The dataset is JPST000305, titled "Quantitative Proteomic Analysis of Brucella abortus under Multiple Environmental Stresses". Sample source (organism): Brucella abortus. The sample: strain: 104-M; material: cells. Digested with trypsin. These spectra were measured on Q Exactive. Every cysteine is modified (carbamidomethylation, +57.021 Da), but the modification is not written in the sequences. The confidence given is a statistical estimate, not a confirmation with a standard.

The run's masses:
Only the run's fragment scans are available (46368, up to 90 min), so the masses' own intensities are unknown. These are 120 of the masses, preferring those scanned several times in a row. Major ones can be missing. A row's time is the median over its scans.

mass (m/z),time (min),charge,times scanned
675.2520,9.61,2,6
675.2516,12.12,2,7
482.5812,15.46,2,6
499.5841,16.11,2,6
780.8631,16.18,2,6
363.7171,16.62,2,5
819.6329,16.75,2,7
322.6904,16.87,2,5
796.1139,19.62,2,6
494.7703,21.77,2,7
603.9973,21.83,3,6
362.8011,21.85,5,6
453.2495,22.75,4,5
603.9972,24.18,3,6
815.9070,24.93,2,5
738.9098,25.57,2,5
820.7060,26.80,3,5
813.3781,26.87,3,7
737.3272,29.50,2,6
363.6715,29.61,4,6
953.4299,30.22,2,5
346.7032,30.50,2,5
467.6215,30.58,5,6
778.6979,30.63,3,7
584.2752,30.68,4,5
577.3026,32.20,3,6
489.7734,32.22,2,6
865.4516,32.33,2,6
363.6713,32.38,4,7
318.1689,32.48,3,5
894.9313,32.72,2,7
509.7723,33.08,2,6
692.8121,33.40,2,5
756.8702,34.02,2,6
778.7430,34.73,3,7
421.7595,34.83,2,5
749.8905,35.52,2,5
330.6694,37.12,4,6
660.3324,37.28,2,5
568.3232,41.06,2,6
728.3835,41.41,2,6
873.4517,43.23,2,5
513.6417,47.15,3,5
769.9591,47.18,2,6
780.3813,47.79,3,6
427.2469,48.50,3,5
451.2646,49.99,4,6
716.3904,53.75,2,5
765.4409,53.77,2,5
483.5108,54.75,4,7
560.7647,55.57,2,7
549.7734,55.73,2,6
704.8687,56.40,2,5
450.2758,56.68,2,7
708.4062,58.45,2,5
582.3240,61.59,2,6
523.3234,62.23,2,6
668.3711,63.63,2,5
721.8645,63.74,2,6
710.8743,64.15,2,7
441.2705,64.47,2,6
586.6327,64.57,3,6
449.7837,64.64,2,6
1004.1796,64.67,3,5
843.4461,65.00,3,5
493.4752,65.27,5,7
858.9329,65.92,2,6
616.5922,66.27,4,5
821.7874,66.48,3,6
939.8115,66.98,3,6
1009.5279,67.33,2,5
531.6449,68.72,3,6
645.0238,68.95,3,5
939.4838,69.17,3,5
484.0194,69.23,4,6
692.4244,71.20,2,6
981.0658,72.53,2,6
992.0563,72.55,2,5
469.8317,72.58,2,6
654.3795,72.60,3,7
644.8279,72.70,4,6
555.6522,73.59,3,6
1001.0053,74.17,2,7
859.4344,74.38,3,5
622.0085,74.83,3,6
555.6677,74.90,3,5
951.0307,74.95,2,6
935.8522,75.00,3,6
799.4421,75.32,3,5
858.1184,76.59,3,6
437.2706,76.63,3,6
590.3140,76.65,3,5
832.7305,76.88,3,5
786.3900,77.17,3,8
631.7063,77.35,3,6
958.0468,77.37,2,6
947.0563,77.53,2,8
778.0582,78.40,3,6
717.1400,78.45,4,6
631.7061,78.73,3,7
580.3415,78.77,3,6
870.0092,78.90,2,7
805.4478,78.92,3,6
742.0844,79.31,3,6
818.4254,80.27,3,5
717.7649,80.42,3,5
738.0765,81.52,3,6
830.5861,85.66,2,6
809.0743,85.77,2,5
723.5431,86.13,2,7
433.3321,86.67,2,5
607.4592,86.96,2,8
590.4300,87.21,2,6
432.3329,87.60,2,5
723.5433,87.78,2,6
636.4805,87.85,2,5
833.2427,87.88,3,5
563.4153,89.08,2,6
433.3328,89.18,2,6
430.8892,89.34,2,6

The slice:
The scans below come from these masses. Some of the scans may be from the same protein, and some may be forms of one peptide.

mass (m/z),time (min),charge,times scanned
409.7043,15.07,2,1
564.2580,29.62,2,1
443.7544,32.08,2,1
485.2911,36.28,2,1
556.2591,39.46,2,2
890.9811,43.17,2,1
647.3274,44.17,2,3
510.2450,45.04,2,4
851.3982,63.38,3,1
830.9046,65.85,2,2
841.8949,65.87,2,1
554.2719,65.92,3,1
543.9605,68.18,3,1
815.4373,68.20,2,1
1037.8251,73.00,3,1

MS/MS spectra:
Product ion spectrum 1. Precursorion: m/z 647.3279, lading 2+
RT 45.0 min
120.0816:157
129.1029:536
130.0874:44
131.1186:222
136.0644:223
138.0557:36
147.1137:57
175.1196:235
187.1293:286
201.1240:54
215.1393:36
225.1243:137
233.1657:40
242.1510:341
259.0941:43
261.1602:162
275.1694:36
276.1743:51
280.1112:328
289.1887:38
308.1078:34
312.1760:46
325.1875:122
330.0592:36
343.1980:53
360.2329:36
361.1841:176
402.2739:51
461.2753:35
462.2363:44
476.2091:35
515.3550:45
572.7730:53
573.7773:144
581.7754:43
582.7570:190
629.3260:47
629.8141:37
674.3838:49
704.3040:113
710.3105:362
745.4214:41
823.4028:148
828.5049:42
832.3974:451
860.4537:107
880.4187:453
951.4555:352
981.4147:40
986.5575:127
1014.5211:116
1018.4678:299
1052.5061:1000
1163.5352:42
Fragment ions: 120.0816: imm F | 175.1196: y1 | 201.1240: int LS | 225.1243: b2-NH3 | 242.1510: b2 | 325.1875: b3-H2O | 343.1980: b3 | 361.1841: y3 | 476.2091: y4 | 581.7754: y11-H2O++ | 710.3105: y6 | 823.4028: y7 | 880.4187: y8 | 951.4555: y9 | 1052.5061: y10 | 1163.5352: y11-NH3
Top hit: LQTAGLSFDADR
Confidence: 0.99
Protein: Pyridine nucleotide-disulphide oxidoreductase family protein (BruAb2_0502, Q578L3)

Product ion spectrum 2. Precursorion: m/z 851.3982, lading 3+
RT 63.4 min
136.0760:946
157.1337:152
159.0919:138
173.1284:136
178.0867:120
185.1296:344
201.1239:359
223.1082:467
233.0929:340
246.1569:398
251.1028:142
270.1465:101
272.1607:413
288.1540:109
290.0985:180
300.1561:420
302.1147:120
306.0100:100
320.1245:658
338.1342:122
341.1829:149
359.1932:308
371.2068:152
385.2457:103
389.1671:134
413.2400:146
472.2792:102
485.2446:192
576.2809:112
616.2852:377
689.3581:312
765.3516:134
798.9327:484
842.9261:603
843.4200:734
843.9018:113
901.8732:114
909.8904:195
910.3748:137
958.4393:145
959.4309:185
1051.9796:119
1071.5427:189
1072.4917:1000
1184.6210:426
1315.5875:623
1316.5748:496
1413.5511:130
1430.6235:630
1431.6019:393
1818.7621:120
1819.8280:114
Fragment ions: 136.0760: imm Y | 157.1337: int LA-CO | 159.0919: imm W | 173.1284: int SL-CO | 185.1296: int LA | 201.1239: int SL | 223.1082: a2 | 233.0929: b2-H2O | 251.1028: b2 | 270.1465: int SSL-H2O | 272.1607: int SLA | 288.1540: int SSL | 290.0985: int SSD | 320.1245: b3-H2O | 338.1342: b3 | 359.1932: int SSLA | 371.2068: y3 | 385.2457: int SLAL | 389.1671: int VSSD | 485.2446: y4 | 616.2852: y5 | 765.3516: y13++ | 843.4200: y7 | 909.8904: y16++ | 958.4393: y8 | 959.4309: y17++ | 1072.4917: y9 | 1315.5875: y11 | 1430.6235: y12 | 1818.7621: y16
Top hit: YSSLALVSSDVDGWNDNLMNSHK
Confidence: 0.99
Protein: Oligopeptide ABC transporter, periplasmic oligopeptide-binding protein (BruAb2_0684, Q577U3)

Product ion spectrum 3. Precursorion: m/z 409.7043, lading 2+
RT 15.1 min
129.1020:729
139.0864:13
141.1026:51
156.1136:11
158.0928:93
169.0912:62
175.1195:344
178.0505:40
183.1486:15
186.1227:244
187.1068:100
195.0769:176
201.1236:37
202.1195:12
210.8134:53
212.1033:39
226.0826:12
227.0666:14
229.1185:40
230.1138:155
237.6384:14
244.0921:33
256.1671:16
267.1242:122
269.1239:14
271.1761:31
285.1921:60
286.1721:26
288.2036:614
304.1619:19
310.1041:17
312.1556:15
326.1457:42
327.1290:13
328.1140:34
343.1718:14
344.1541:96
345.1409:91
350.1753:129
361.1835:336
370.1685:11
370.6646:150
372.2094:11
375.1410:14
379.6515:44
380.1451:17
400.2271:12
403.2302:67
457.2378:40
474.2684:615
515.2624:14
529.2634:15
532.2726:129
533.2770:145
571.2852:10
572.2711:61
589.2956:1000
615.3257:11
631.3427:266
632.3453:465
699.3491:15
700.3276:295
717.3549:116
Fragment ions: 158.0928: y1-NH3 | 175.1195: y1 | 201.1236: int DL-CO | 202.1195: a2 | 212.1033: b2-H2O | 229.1185: int DL | 230.1138: b2 | 237.6384: y4++ | 244.0921: int QD | 304.1619: y2 | 327.1290: b3-H2O | 328.1140: b3-NH3 | 343.1718: y3-H2O | 344.1541: y3-NH3 | 345.1409: b3 | 350.1753: y6-H2O++ | 361.1835: y3 | 457.2378: y4-NH3 | 474.2684: y4 | 571.2852: y5-H2O | 572.2711: y5-NH3 | 589.2956: y5 | 699.3491: y6-H2O | 700.3276: y6-NH3 | 717.3549: y6
Top hit: TQDLGER
Confidence: 0.99
Protein: Oligopeptide ABC transporter, periplasmic oligopeptide-binding protein (BruAb2_0684, Q577U3)
Likely also present: GKVEDLR (2+, m/z 408.73): 186.1227: b2 | 285.1921: b3 | 288.2036: y2 | 403.2302: y3 | 529.2634: b5 | 532.2726: y4 | 631.3427: y5

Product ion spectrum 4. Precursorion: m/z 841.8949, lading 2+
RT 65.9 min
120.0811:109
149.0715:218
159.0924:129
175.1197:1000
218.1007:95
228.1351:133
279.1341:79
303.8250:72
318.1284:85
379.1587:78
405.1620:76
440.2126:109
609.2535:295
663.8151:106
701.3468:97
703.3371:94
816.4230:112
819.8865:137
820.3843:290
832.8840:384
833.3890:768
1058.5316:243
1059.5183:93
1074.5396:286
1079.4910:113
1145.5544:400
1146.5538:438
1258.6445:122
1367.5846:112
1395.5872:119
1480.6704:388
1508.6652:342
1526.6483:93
Fragment ions: 120.0811: imm F | 175.1197: y1 | 228.1351: b2 | 379.1587: b3 | 609.2535: b5 | 832.8840: precursor-H2O++ | 833.3890: precursor-NH3++ | 1074.5396: y9 | 1367.5846: a12 | 1395.5872: b12 | 1480.6704: a13 | 1508.6652: b13
Top hit: LNETEGASYFNFLR and a sodium ion in place of a proton (+21.982 Da), position not fixed by the fragments
Confidence: 0.35
Protein: Oligopeptide ABC transporter, periplasmic oligopeptide-binding protein (BruAb2_0684, Q577U3), if the peptide is right

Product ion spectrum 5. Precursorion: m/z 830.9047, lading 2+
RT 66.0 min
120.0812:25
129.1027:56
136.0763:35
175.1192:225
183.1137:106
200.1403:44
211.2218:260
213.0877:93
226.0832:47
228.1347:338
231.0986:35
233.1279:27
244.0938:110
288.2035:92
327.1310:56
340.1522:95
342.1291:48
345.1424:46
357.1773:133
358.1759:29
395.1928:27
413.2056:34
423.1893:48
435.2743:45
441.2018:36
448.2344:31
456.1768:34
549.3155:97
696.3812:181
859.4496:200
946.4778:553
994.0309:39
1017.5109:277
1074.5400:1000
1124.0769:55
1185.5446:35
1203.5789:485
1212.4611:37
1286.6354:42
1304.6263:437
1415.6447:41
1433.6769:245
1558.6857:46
Fragment ions: 120.0812: imm F | 136.0763: imm Y | 175.1192: y1 | 200.1403: a2 | 213.0877: int ET-H2O | 226.0832: int NE-H2O | 228.1347: b2 | 231.0986: int ET | 244.0938: int NE | 288.2035: y2 | 327.1310: int NET-H2O | 340.1522: b3-NH3 | 345.1424: int NET | 357.1773: b3 | 435.2743: y3 | 441.2018: b4-NH3 | 549.3155: y4 | 696.3812: y5 | 859.4496: y6 | 946.4778: y7 | 1017.5109: y8 | 1074.5400: y9 | 1203.5789: y10 | 1304.6263: y11 | 1415.6447: y12-H2O | 1433.6769: y12
Top hit: LNETEGASYFNFLR
Confidence: 0.99
Protein: Oligopeptide ABC transporter, periplasmic oligopeptide-binding protein (BruAb2_0684, Q577U3)

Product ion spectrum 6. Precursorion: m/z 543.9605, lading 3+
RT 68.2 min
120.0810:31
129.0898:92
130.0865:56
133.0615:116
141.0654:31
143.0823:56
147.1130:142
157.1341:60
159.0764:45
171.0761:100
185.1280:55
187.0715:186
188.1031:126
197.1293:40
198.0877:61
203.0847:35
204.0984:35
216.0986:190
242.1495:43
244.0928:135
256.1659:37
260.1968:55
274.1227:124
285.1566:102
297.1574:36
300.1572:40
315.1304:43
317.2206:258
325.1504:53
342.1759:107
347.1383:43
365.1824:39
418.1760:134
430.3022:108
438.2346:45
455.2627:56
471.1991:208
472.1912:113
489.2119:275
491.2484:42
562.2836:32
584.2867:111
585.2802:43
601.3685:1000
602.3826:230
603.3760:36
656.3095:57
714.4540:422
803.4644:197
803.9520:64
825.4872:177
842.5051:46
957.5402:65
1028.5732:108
Fragment ions: 130.0865: y1-NH3 | 143.0823: int AA | 147.1130: y1 | 157.1341: int AI-CO | 159.0764: int AD-CO | 185.1280: int AI | 187.0715: int AD | 188.1031: a2 | 198.0877: b2-H2O | 203.0847: int MA | 216.0986: b2 | 242.1495: int QL | 244.0928: int DQ | 256.1659: int AAI | 260.1968: y2 | 274.1227: int MAA | 285.1566: int LGN | 300.1572: int IAD | 315.1304: int ADQ | 317.2206: y3 | 342.1759: int GNIG | 347.1383: b3 | 418.1760: b4 | 430.3022: y4 | 471.1991: b5-H2O | 472.1912: b5-NH3 | 489.2119: b5 | 584.2867: b6-H2O | 601.3685: y6 | 656.3095: b7-NH3 | 714.4540: y7 | 825.4872: y8-NH3 | 842.5051: y8 | 957.5402: y9 | 1028.5732: y10
Top hit: NTMAAIADQLGNIGIK
Confidence: 0.99
Protein: Oligopeptide ABC transporter, periplasmic oligopeptide-binding protein (BruAb2_0684, Q577U3)

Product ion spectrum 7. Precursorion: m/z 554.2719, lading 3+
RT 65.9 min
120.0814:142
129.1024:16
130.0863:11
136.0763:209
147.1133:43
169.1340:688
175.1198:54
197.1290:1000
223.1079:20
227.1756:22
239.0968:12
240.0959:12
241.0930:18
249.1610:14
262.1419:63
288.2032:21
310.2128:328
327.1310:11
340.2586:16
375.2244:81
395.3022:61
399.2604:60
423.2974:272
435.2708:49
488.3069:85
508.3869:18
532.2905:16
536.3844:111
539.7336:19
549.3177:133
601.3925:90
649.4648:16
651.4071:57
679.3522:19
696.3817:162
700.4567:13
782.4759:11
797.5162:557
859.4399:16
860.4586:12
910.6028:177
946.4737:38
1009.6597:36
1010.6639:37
The same neutral mass as scan 5, in a different charge state and at about the same time. Shared peaks include scan 5's y1, y2, y3, y4, y5, y6 and y7.
Fragment ions: 120.0814: imm F | 136.0763: imm Y | 175.1198: y1 | 288.2032: y2 | 435.2708: y3 | 532.2905: y4-NH3 | 549.3177: y4 | 679.3522: y5-NH3 | 696.3817: y5 | 859.4399: y6 | 946.4737: y7
Top hit: LNETEGASYFNFLR
Confidence: 0.99
Protein: Oligopeptide ABC transporter, periplasmic oligopeptide-binding protein (BruAb2_0684, Q577U3)

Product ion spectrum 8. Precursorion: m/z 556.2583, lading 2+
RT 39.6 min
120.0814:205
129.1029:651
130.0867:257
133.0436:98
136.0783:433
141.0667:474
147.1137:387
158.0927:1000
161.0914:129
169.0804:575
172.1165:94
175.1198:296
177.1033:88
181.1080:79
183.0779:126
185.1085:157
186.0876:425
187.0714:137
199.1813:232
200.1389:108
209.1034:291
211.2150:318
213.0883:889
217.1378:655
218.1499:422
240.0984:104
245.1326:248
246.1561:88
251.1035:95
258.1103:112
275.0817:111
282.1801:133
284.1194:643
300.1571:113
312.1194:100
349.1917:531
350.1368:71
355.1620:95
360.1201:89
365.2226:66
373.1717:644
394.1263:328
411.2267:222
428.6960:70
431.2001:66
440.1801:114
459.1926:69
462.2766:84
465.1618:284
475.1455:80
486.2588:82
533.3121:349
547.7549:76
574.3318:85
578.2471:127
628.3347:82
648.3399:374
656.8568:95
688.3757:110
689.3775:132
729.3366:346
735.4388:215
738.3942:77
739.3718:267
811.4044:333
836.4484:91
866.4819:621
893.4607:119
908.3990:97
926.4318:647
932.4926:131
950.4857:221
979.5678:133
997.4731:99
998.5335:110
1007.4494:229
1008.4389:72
Fragment ions: 129.1029: y1-H2O | 130.0867: y1-NH3 | 136.0783: imm Y | 147.1137: y1 | 158.0927: a2 | 186.0876: b2 | 200.1389: y2-H2O | 218.1499: y2 | 300.1571: int DAL | 349.1917: y3 | 350.1368: int ADY | 394.1263: int DYD | 431.2001: int DALM | 462.2766: y4 | 465.1618: int ADYD | 533.3121: y5 | 648.3399: y6 | 811.4044: y7 | 926.4318: y8 | 997.4731: y9
Top hit: NADYDALMAK
Confidence: 0.99
Protein: Oligopeptide ABC transporter, periplasmic oligopeptide-binding protein (BruAb2_0684, Q577U3)

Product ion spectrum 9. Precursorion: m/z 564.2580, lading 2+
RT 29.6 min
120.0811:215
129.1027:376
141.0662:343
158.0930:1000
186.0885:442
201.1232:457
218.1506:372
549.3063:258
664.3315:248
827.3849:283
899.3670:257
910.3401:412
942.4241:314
Compared with scan 8, the neutral mass is about 16.00 Da heavier. Recurring here: scan 8's b2 and y2. Moved by the same mass: that scan's y5 to 549.3063, y6 to 664.3315, y7 to 827.3849, y8 to 942.4241.
Fragment ions: 129.1027: y1-H2O | 158.0930: a2 | 186.0885: b2 | 201.1232: y2-NH3 | 218.1506: y2 | 549.3063: y5 | 664.3315: y6 | 827.3849: y7 | 942.4241: y8
Top hit: NADYDALM[Oxidation]AK
Confidence: 0.99
Protein: Oligopeptide ABC transporter, periplasmic oligopeptide-binding protein (BruAb2_0684, Q577U3)

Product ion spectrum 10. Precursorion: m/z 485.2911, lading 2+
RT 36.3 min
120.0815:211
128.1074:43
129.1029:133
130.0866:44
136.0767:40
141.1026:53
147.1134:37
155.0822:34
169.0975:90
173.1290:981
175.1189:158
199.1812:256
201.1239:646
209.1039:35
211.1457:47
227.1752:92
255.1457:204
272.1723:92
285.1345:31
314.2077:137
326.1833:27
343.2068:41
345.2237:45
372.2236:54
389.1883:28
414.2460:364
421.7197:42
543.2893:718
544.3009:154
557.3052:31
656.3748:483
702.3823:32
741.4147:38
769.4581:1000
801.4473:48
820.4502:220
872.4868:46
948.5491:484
Fragment ions: 141.1026: int AP-CO | 169.0975: int AP | 173.1290: a2 | 175.1189: y1 | 199.1812: int LI-CO | 201.1239: b2 | 227.1752: int LI | 255.1457: y2-NH3 | 272.1723: y2 | 314.2077: b3 | 326.1833: y3-NH3 | 343.2068: y3 | 414.2460: y4 | 543.2893: y5 | 656.3748: y6 | 769.4581: y7
Top hit: TVLIEAAPR
Confidence: 0.99
Protein: Pyridine nucleotide-disulphide oxidoreductase family protein (BruAb2_0502, Q578L3)

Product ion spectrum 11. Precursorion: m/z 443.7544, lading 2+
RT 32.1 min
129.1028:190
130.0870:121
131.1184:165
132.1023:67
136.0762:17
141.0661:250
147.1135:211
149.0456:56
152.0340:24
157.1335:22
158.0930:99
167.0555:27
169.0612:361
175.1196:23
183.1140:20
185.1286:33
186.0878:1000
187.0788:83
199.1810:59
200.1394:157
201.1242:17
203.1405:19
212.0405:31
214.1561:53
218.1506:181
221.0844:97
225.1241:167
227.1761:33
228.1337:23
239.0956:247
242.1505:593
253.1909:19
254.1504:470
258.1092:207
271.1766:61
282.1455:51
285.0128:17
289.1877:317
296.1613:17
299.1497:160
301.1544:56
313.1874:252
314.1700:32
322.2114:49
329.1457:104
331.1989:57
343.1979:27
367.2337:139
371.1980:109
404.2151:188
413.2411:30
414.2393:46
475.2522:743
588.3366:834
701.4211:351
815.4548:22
Fragment ions: 129.1028: y1-H2O | 130.0870: y1-NH3 | 147.1135: y1 | 157.1335: int LA-CO | 158.0930: a2 | 169.0612: b2-NH3 | 185.1286: int LA | 186.0878: b2 | 199.1810: int IL-CO | 200.1394: y2-H2O | 201.1242: y2-NH3 | 218.1506: y2 | 227.1761: int IL | 228.1337: int NI | 258.1092: int ADA | 271.1766: a3 | 282.1455: b3-NH3 | 289.1877: y3 | 329.1457: int ADAA | 404.2151: y4 | 413.2411: int ILAD | 475.2522: y5 | 588.3366: y6 | 701.4211: y7
Top hit: ANILADAAK
Confidence: 0.99
Protein: Oligopeptide ABC transporter, periplasmic oligopeptide-binding protein (BruAb2_0684, Q577U3)

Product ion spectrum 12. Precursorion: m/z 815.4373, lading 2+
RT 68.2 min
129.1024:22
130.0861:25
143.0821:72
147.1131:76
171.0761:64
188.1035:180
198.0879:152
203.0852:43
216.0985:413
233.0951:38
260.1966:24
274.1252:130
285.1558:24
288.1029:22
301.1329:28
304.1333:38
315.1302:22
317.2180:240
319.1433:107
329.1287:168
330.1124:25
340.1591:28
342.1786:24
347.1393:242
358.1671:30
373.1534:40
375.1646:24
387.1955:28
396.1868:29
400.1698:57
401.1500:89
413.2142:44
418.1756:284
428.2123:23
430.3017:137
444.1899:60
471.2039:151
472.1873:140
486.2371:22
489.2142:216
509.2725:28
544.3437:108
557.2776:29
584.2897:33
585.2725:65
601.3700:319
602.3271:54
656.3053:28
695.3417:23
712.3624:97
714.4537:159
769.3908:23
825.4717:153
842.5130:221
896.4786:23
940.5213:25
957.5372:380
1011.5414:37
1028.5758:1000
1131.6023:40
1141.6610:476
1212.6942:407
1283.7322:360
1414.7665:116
The same neutral mass as scan 6, at another charge and at about the same time. Recurring here: scan 6's y2, y3, y4, y6, y7, y8, y9 and y10.
Fragment ions: 129.1024: y1-H2O | 130.0861: y1-NH3 | 143.0821: int AA | 147.1131: y1 | 188.1035: a2 | 198.0879: b2-H2O | 203.0852: int MA | 216.0985: b2 | 233.0951: int TM | 260.1966: y2 | 285.1558: int LGN | 304.1333: int TMA | 315.1302: int ADQ | 317.2180: y3 | 319.1433: a3 | 329.1287: b3-H2O | 330.1124: b3-NH3 | 342.1786: int GNIG | 347.1393: b3 | 400.1698: b4-H2O | 401.1500: b4-NH3 | 413.2142: int QLGN | 418.1756: b4 | 428.2123: int IADQ | 430.3017: y4 | 471.2039: b5-H2O | 472.1873: b5-NH3 | 489.2142: b5 | 544.3437: y5 | 584.2897: b6-H2O | 585.2725: b6-NH3 | 601.3700: y6 | 656.3053: b7-NH3 | 714.4537: y7 | 842.5130: y8 | 940.5213: y9-NH3 | 957.5372: y9 | 1011.5414: y10-NH3 | 1028.5758: y10 | 1141.6610: y11 | 1212.6942: y12 | 1283.7322: y13 | 1414.7665: y14
Top hit: NTMAAIADQLGNIGIK
Confidence: 0.99
Protein: Oligopeptide ABC transporter, periplasmic oligopeptide-binding protein (BruAb2_0684, Q577U3)

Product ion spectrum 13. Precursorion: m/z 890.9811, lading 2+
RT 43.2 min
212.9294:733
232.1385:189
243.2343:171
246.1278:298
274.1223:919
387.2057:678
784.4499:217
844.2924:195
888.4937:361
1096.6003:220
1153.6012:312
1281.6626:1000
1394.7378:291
Fragment ions: 246.1278: a2 | 274.1223: b2 | 387.2057: b3 | 888.4937: y9 | 1096.6003: y11 | 1153.6012: y12 | 1281.6626: y14 | 1394.7378: y15
Top hit: CIIIGAGHAGSQAAVSLR
Confidence: 0.90
Protein: Pyridine nucleotide-disulphide oxidoreductase family protein (BruAb2_0502, Q578L3)

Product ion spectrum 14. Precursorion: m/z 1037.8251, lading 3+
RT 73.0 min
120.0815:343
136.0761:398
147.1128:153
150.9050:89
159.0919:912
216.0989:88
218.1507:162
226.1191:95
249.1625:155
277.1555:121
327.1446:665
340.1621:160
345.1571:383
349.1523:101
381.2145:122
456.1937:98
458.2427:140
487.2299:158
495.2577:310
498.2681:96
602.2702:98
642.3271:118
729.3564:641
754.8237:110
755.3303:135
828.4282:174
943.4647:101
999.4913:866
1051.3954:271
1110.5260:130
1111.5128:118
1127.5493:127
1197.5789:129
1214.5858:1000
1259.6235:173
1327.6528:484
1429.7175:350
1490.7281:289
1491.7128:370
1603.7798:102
Fragment ions: 120.0815: imm F | 136.0761: imm Y | 147.1128: y1 | 159.0919: imm W | 216.0989: int SQ | 218.1507: y2 | 226.1191: int PQ | 249.1625: int LY-CO | 277.1555: int LY | 327.1446: b3-H2O | 340.1621: int PQN | 345.1571: b3 | 349.1523: int SFN | 381.2145: y3 | 458.2427: b4 | 487.2299: int PQNF | 495.2577: y4 | 642.3271: y5 | 729.3564: y6 | 828.4282: y7 | 999.4913: y9 | 1110.5260: y10-NH3 | 1127.5493: y10 | 1214.5858: y11 | 1327.6528: y12 | 1490.7281: y13
Top hit: ASWIGDYNDPQNFLYISQGNVSFNYAK
Confidence: 0.99
Protein: Oligopeptide ABC transporter, periplasmic oligopeptide-binding protein (BruAb2_0684, Q577U3)

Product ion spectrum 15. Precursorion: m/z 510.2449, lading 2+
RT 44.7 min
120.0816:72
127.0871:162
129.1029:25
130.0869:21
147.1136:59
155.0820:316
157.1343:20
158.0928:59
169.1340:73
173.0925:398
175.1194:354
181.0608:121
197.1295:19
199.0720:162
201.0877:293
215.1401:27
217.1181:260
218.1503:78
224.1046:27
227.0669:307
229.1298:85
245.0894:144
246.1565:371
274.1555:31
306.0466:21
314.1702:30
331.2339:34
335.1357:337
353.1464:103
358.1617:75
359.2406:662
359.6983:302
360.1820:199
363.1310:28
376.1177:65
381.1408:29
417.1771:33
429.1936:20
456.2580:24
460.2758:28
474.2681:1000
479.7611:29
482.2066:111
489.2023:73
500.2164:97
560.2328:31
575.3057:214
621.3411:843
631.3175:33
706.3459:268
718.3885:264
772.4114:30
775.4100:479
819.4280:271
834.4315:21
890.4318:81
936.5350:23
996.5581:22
Fragment ions: 120.0816: imm F | 127.0871: int GP-CO | 155.0820: int GP | 158.0928: y1-NH3 | 175.1194: y1 | 227.0669: b2-H2O | 229.1298: y2-NH3 | 246.1565: y2 | 359.2406: y3 | 359.6983: y6++ | 381.1408: b4-H2O | 417.1771: int DGPF | 456.2580: y4-H2O | 474.2681: y4 | 621.3411: y5 | 718.3885: y6 | 775.4100: y7 | 890.4318: y8
Top hit: EDGPFDIAR
Confidence: 0.99
Protein: Oligopeptide ABC transporter, periplasmic oligopeptide-binding protein (BruAb2_0684, Q577U3)

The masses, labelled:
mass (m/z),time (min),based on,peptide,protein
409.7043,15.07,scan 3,TQDLGER,"Oligopeptide ABC transporter, periplasmic oligopeptide-binding protein (Q577U3)"
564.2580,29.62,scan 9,NADYDALM[Oxidation]AK,"Oligopeptide ABC transporter, periplasmic oligopeptide-binding protein (Q577U3)"
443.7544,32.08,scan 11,ANILADAAK,"Oligopeptide ABC transporter, periplasmic oligopeptide-binding protein (Q577U3)"
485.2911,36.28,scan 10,TVLIEAAPR,Pyridine nucleotide-disulphide oxidoreductase family protein (Q578L3)
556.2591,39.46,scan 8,NADYDALMAK,"Oligopeptide ABC transporter, periplasmic oligopeptide-binding protein (Q577U3)"
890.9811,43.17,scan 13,CIIIGAGHAGSQAAVSLR,Pyridine nucleotide-disulphide oxidoreductase family protein (Q578L3)
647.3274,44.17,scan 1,LQTAGLSFDADR,Pyridine nucleotide-disulphide oxidoreductase family protein (Q578L3)
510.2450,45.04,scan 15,EDGPFDIAR,"Oligopeptide ABC transporter, periplasmic oligopeptide-binding protein (Q577U3)"
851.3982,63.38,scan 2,YSSLALVSSDVDGWNDNLMNSHK,"Oligopeptide ABC transporter, periplasmic oligopeptide-binding protein (Q577U3)"
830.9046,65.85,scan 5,LNETEGASYFNFLR,"Oligopeptide ABC transporter, periplasmic oligopeptide-binding protein (Q577U3)"
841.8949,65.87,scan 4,"LNETEGASYFNFLR and a sodium ion in place of a proton (+21.982 Da), position not fixed by the fragments (only a guess)","Oligopeptide ABC transporter, periplasmic oligopeptide-binding protein (Q577U3), if the peptide is right"
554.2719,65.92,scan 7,LNETEGASYFNFLR,"Oligopeptide ABC transporter, periplasmic oligopeptide-binding protein (Q577U3)"
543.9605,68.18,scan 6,NTMAAIADQLGNIGIK,"Oligopeptide ABC transporter, periplasmic oligopeptide-binding protein (Q577U3)"
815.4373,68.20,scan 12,NTMAAIADQLGNIGIK,"Oligopeptide ABC transporter, periplasmic oligopeptide-binding protein (Q577U3)"
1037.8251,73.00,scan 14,ASWIGDYNDPQNFLYISQGNVSFNYAK,"Oligopeptide ABC transporter, periplasmic oligopeptide-binding protein (Q577U3)"

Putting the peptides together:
- Scans 1, 10 and 13: 3 peptides of Pyridine nucleotide-disulphide oxidoreductase family protein (BruAb2_0502, Q578L3). These scans cover residues 5-22, 169-177 and 330-341 of its 409 residues.
- Scans 2, 3, 5, 6, 7, 8, 9, 11, 12, 14 and 15: 8 peptides of Oligopeptide ABC transporter, periplasmic oligopeptide-binding protein (BruAb2_0684, Q577U3). These scans cover residues 383-398, 401-450, 453-462, 466-481 and 495-517 of its 525 residues. Scan 4 may belong here too.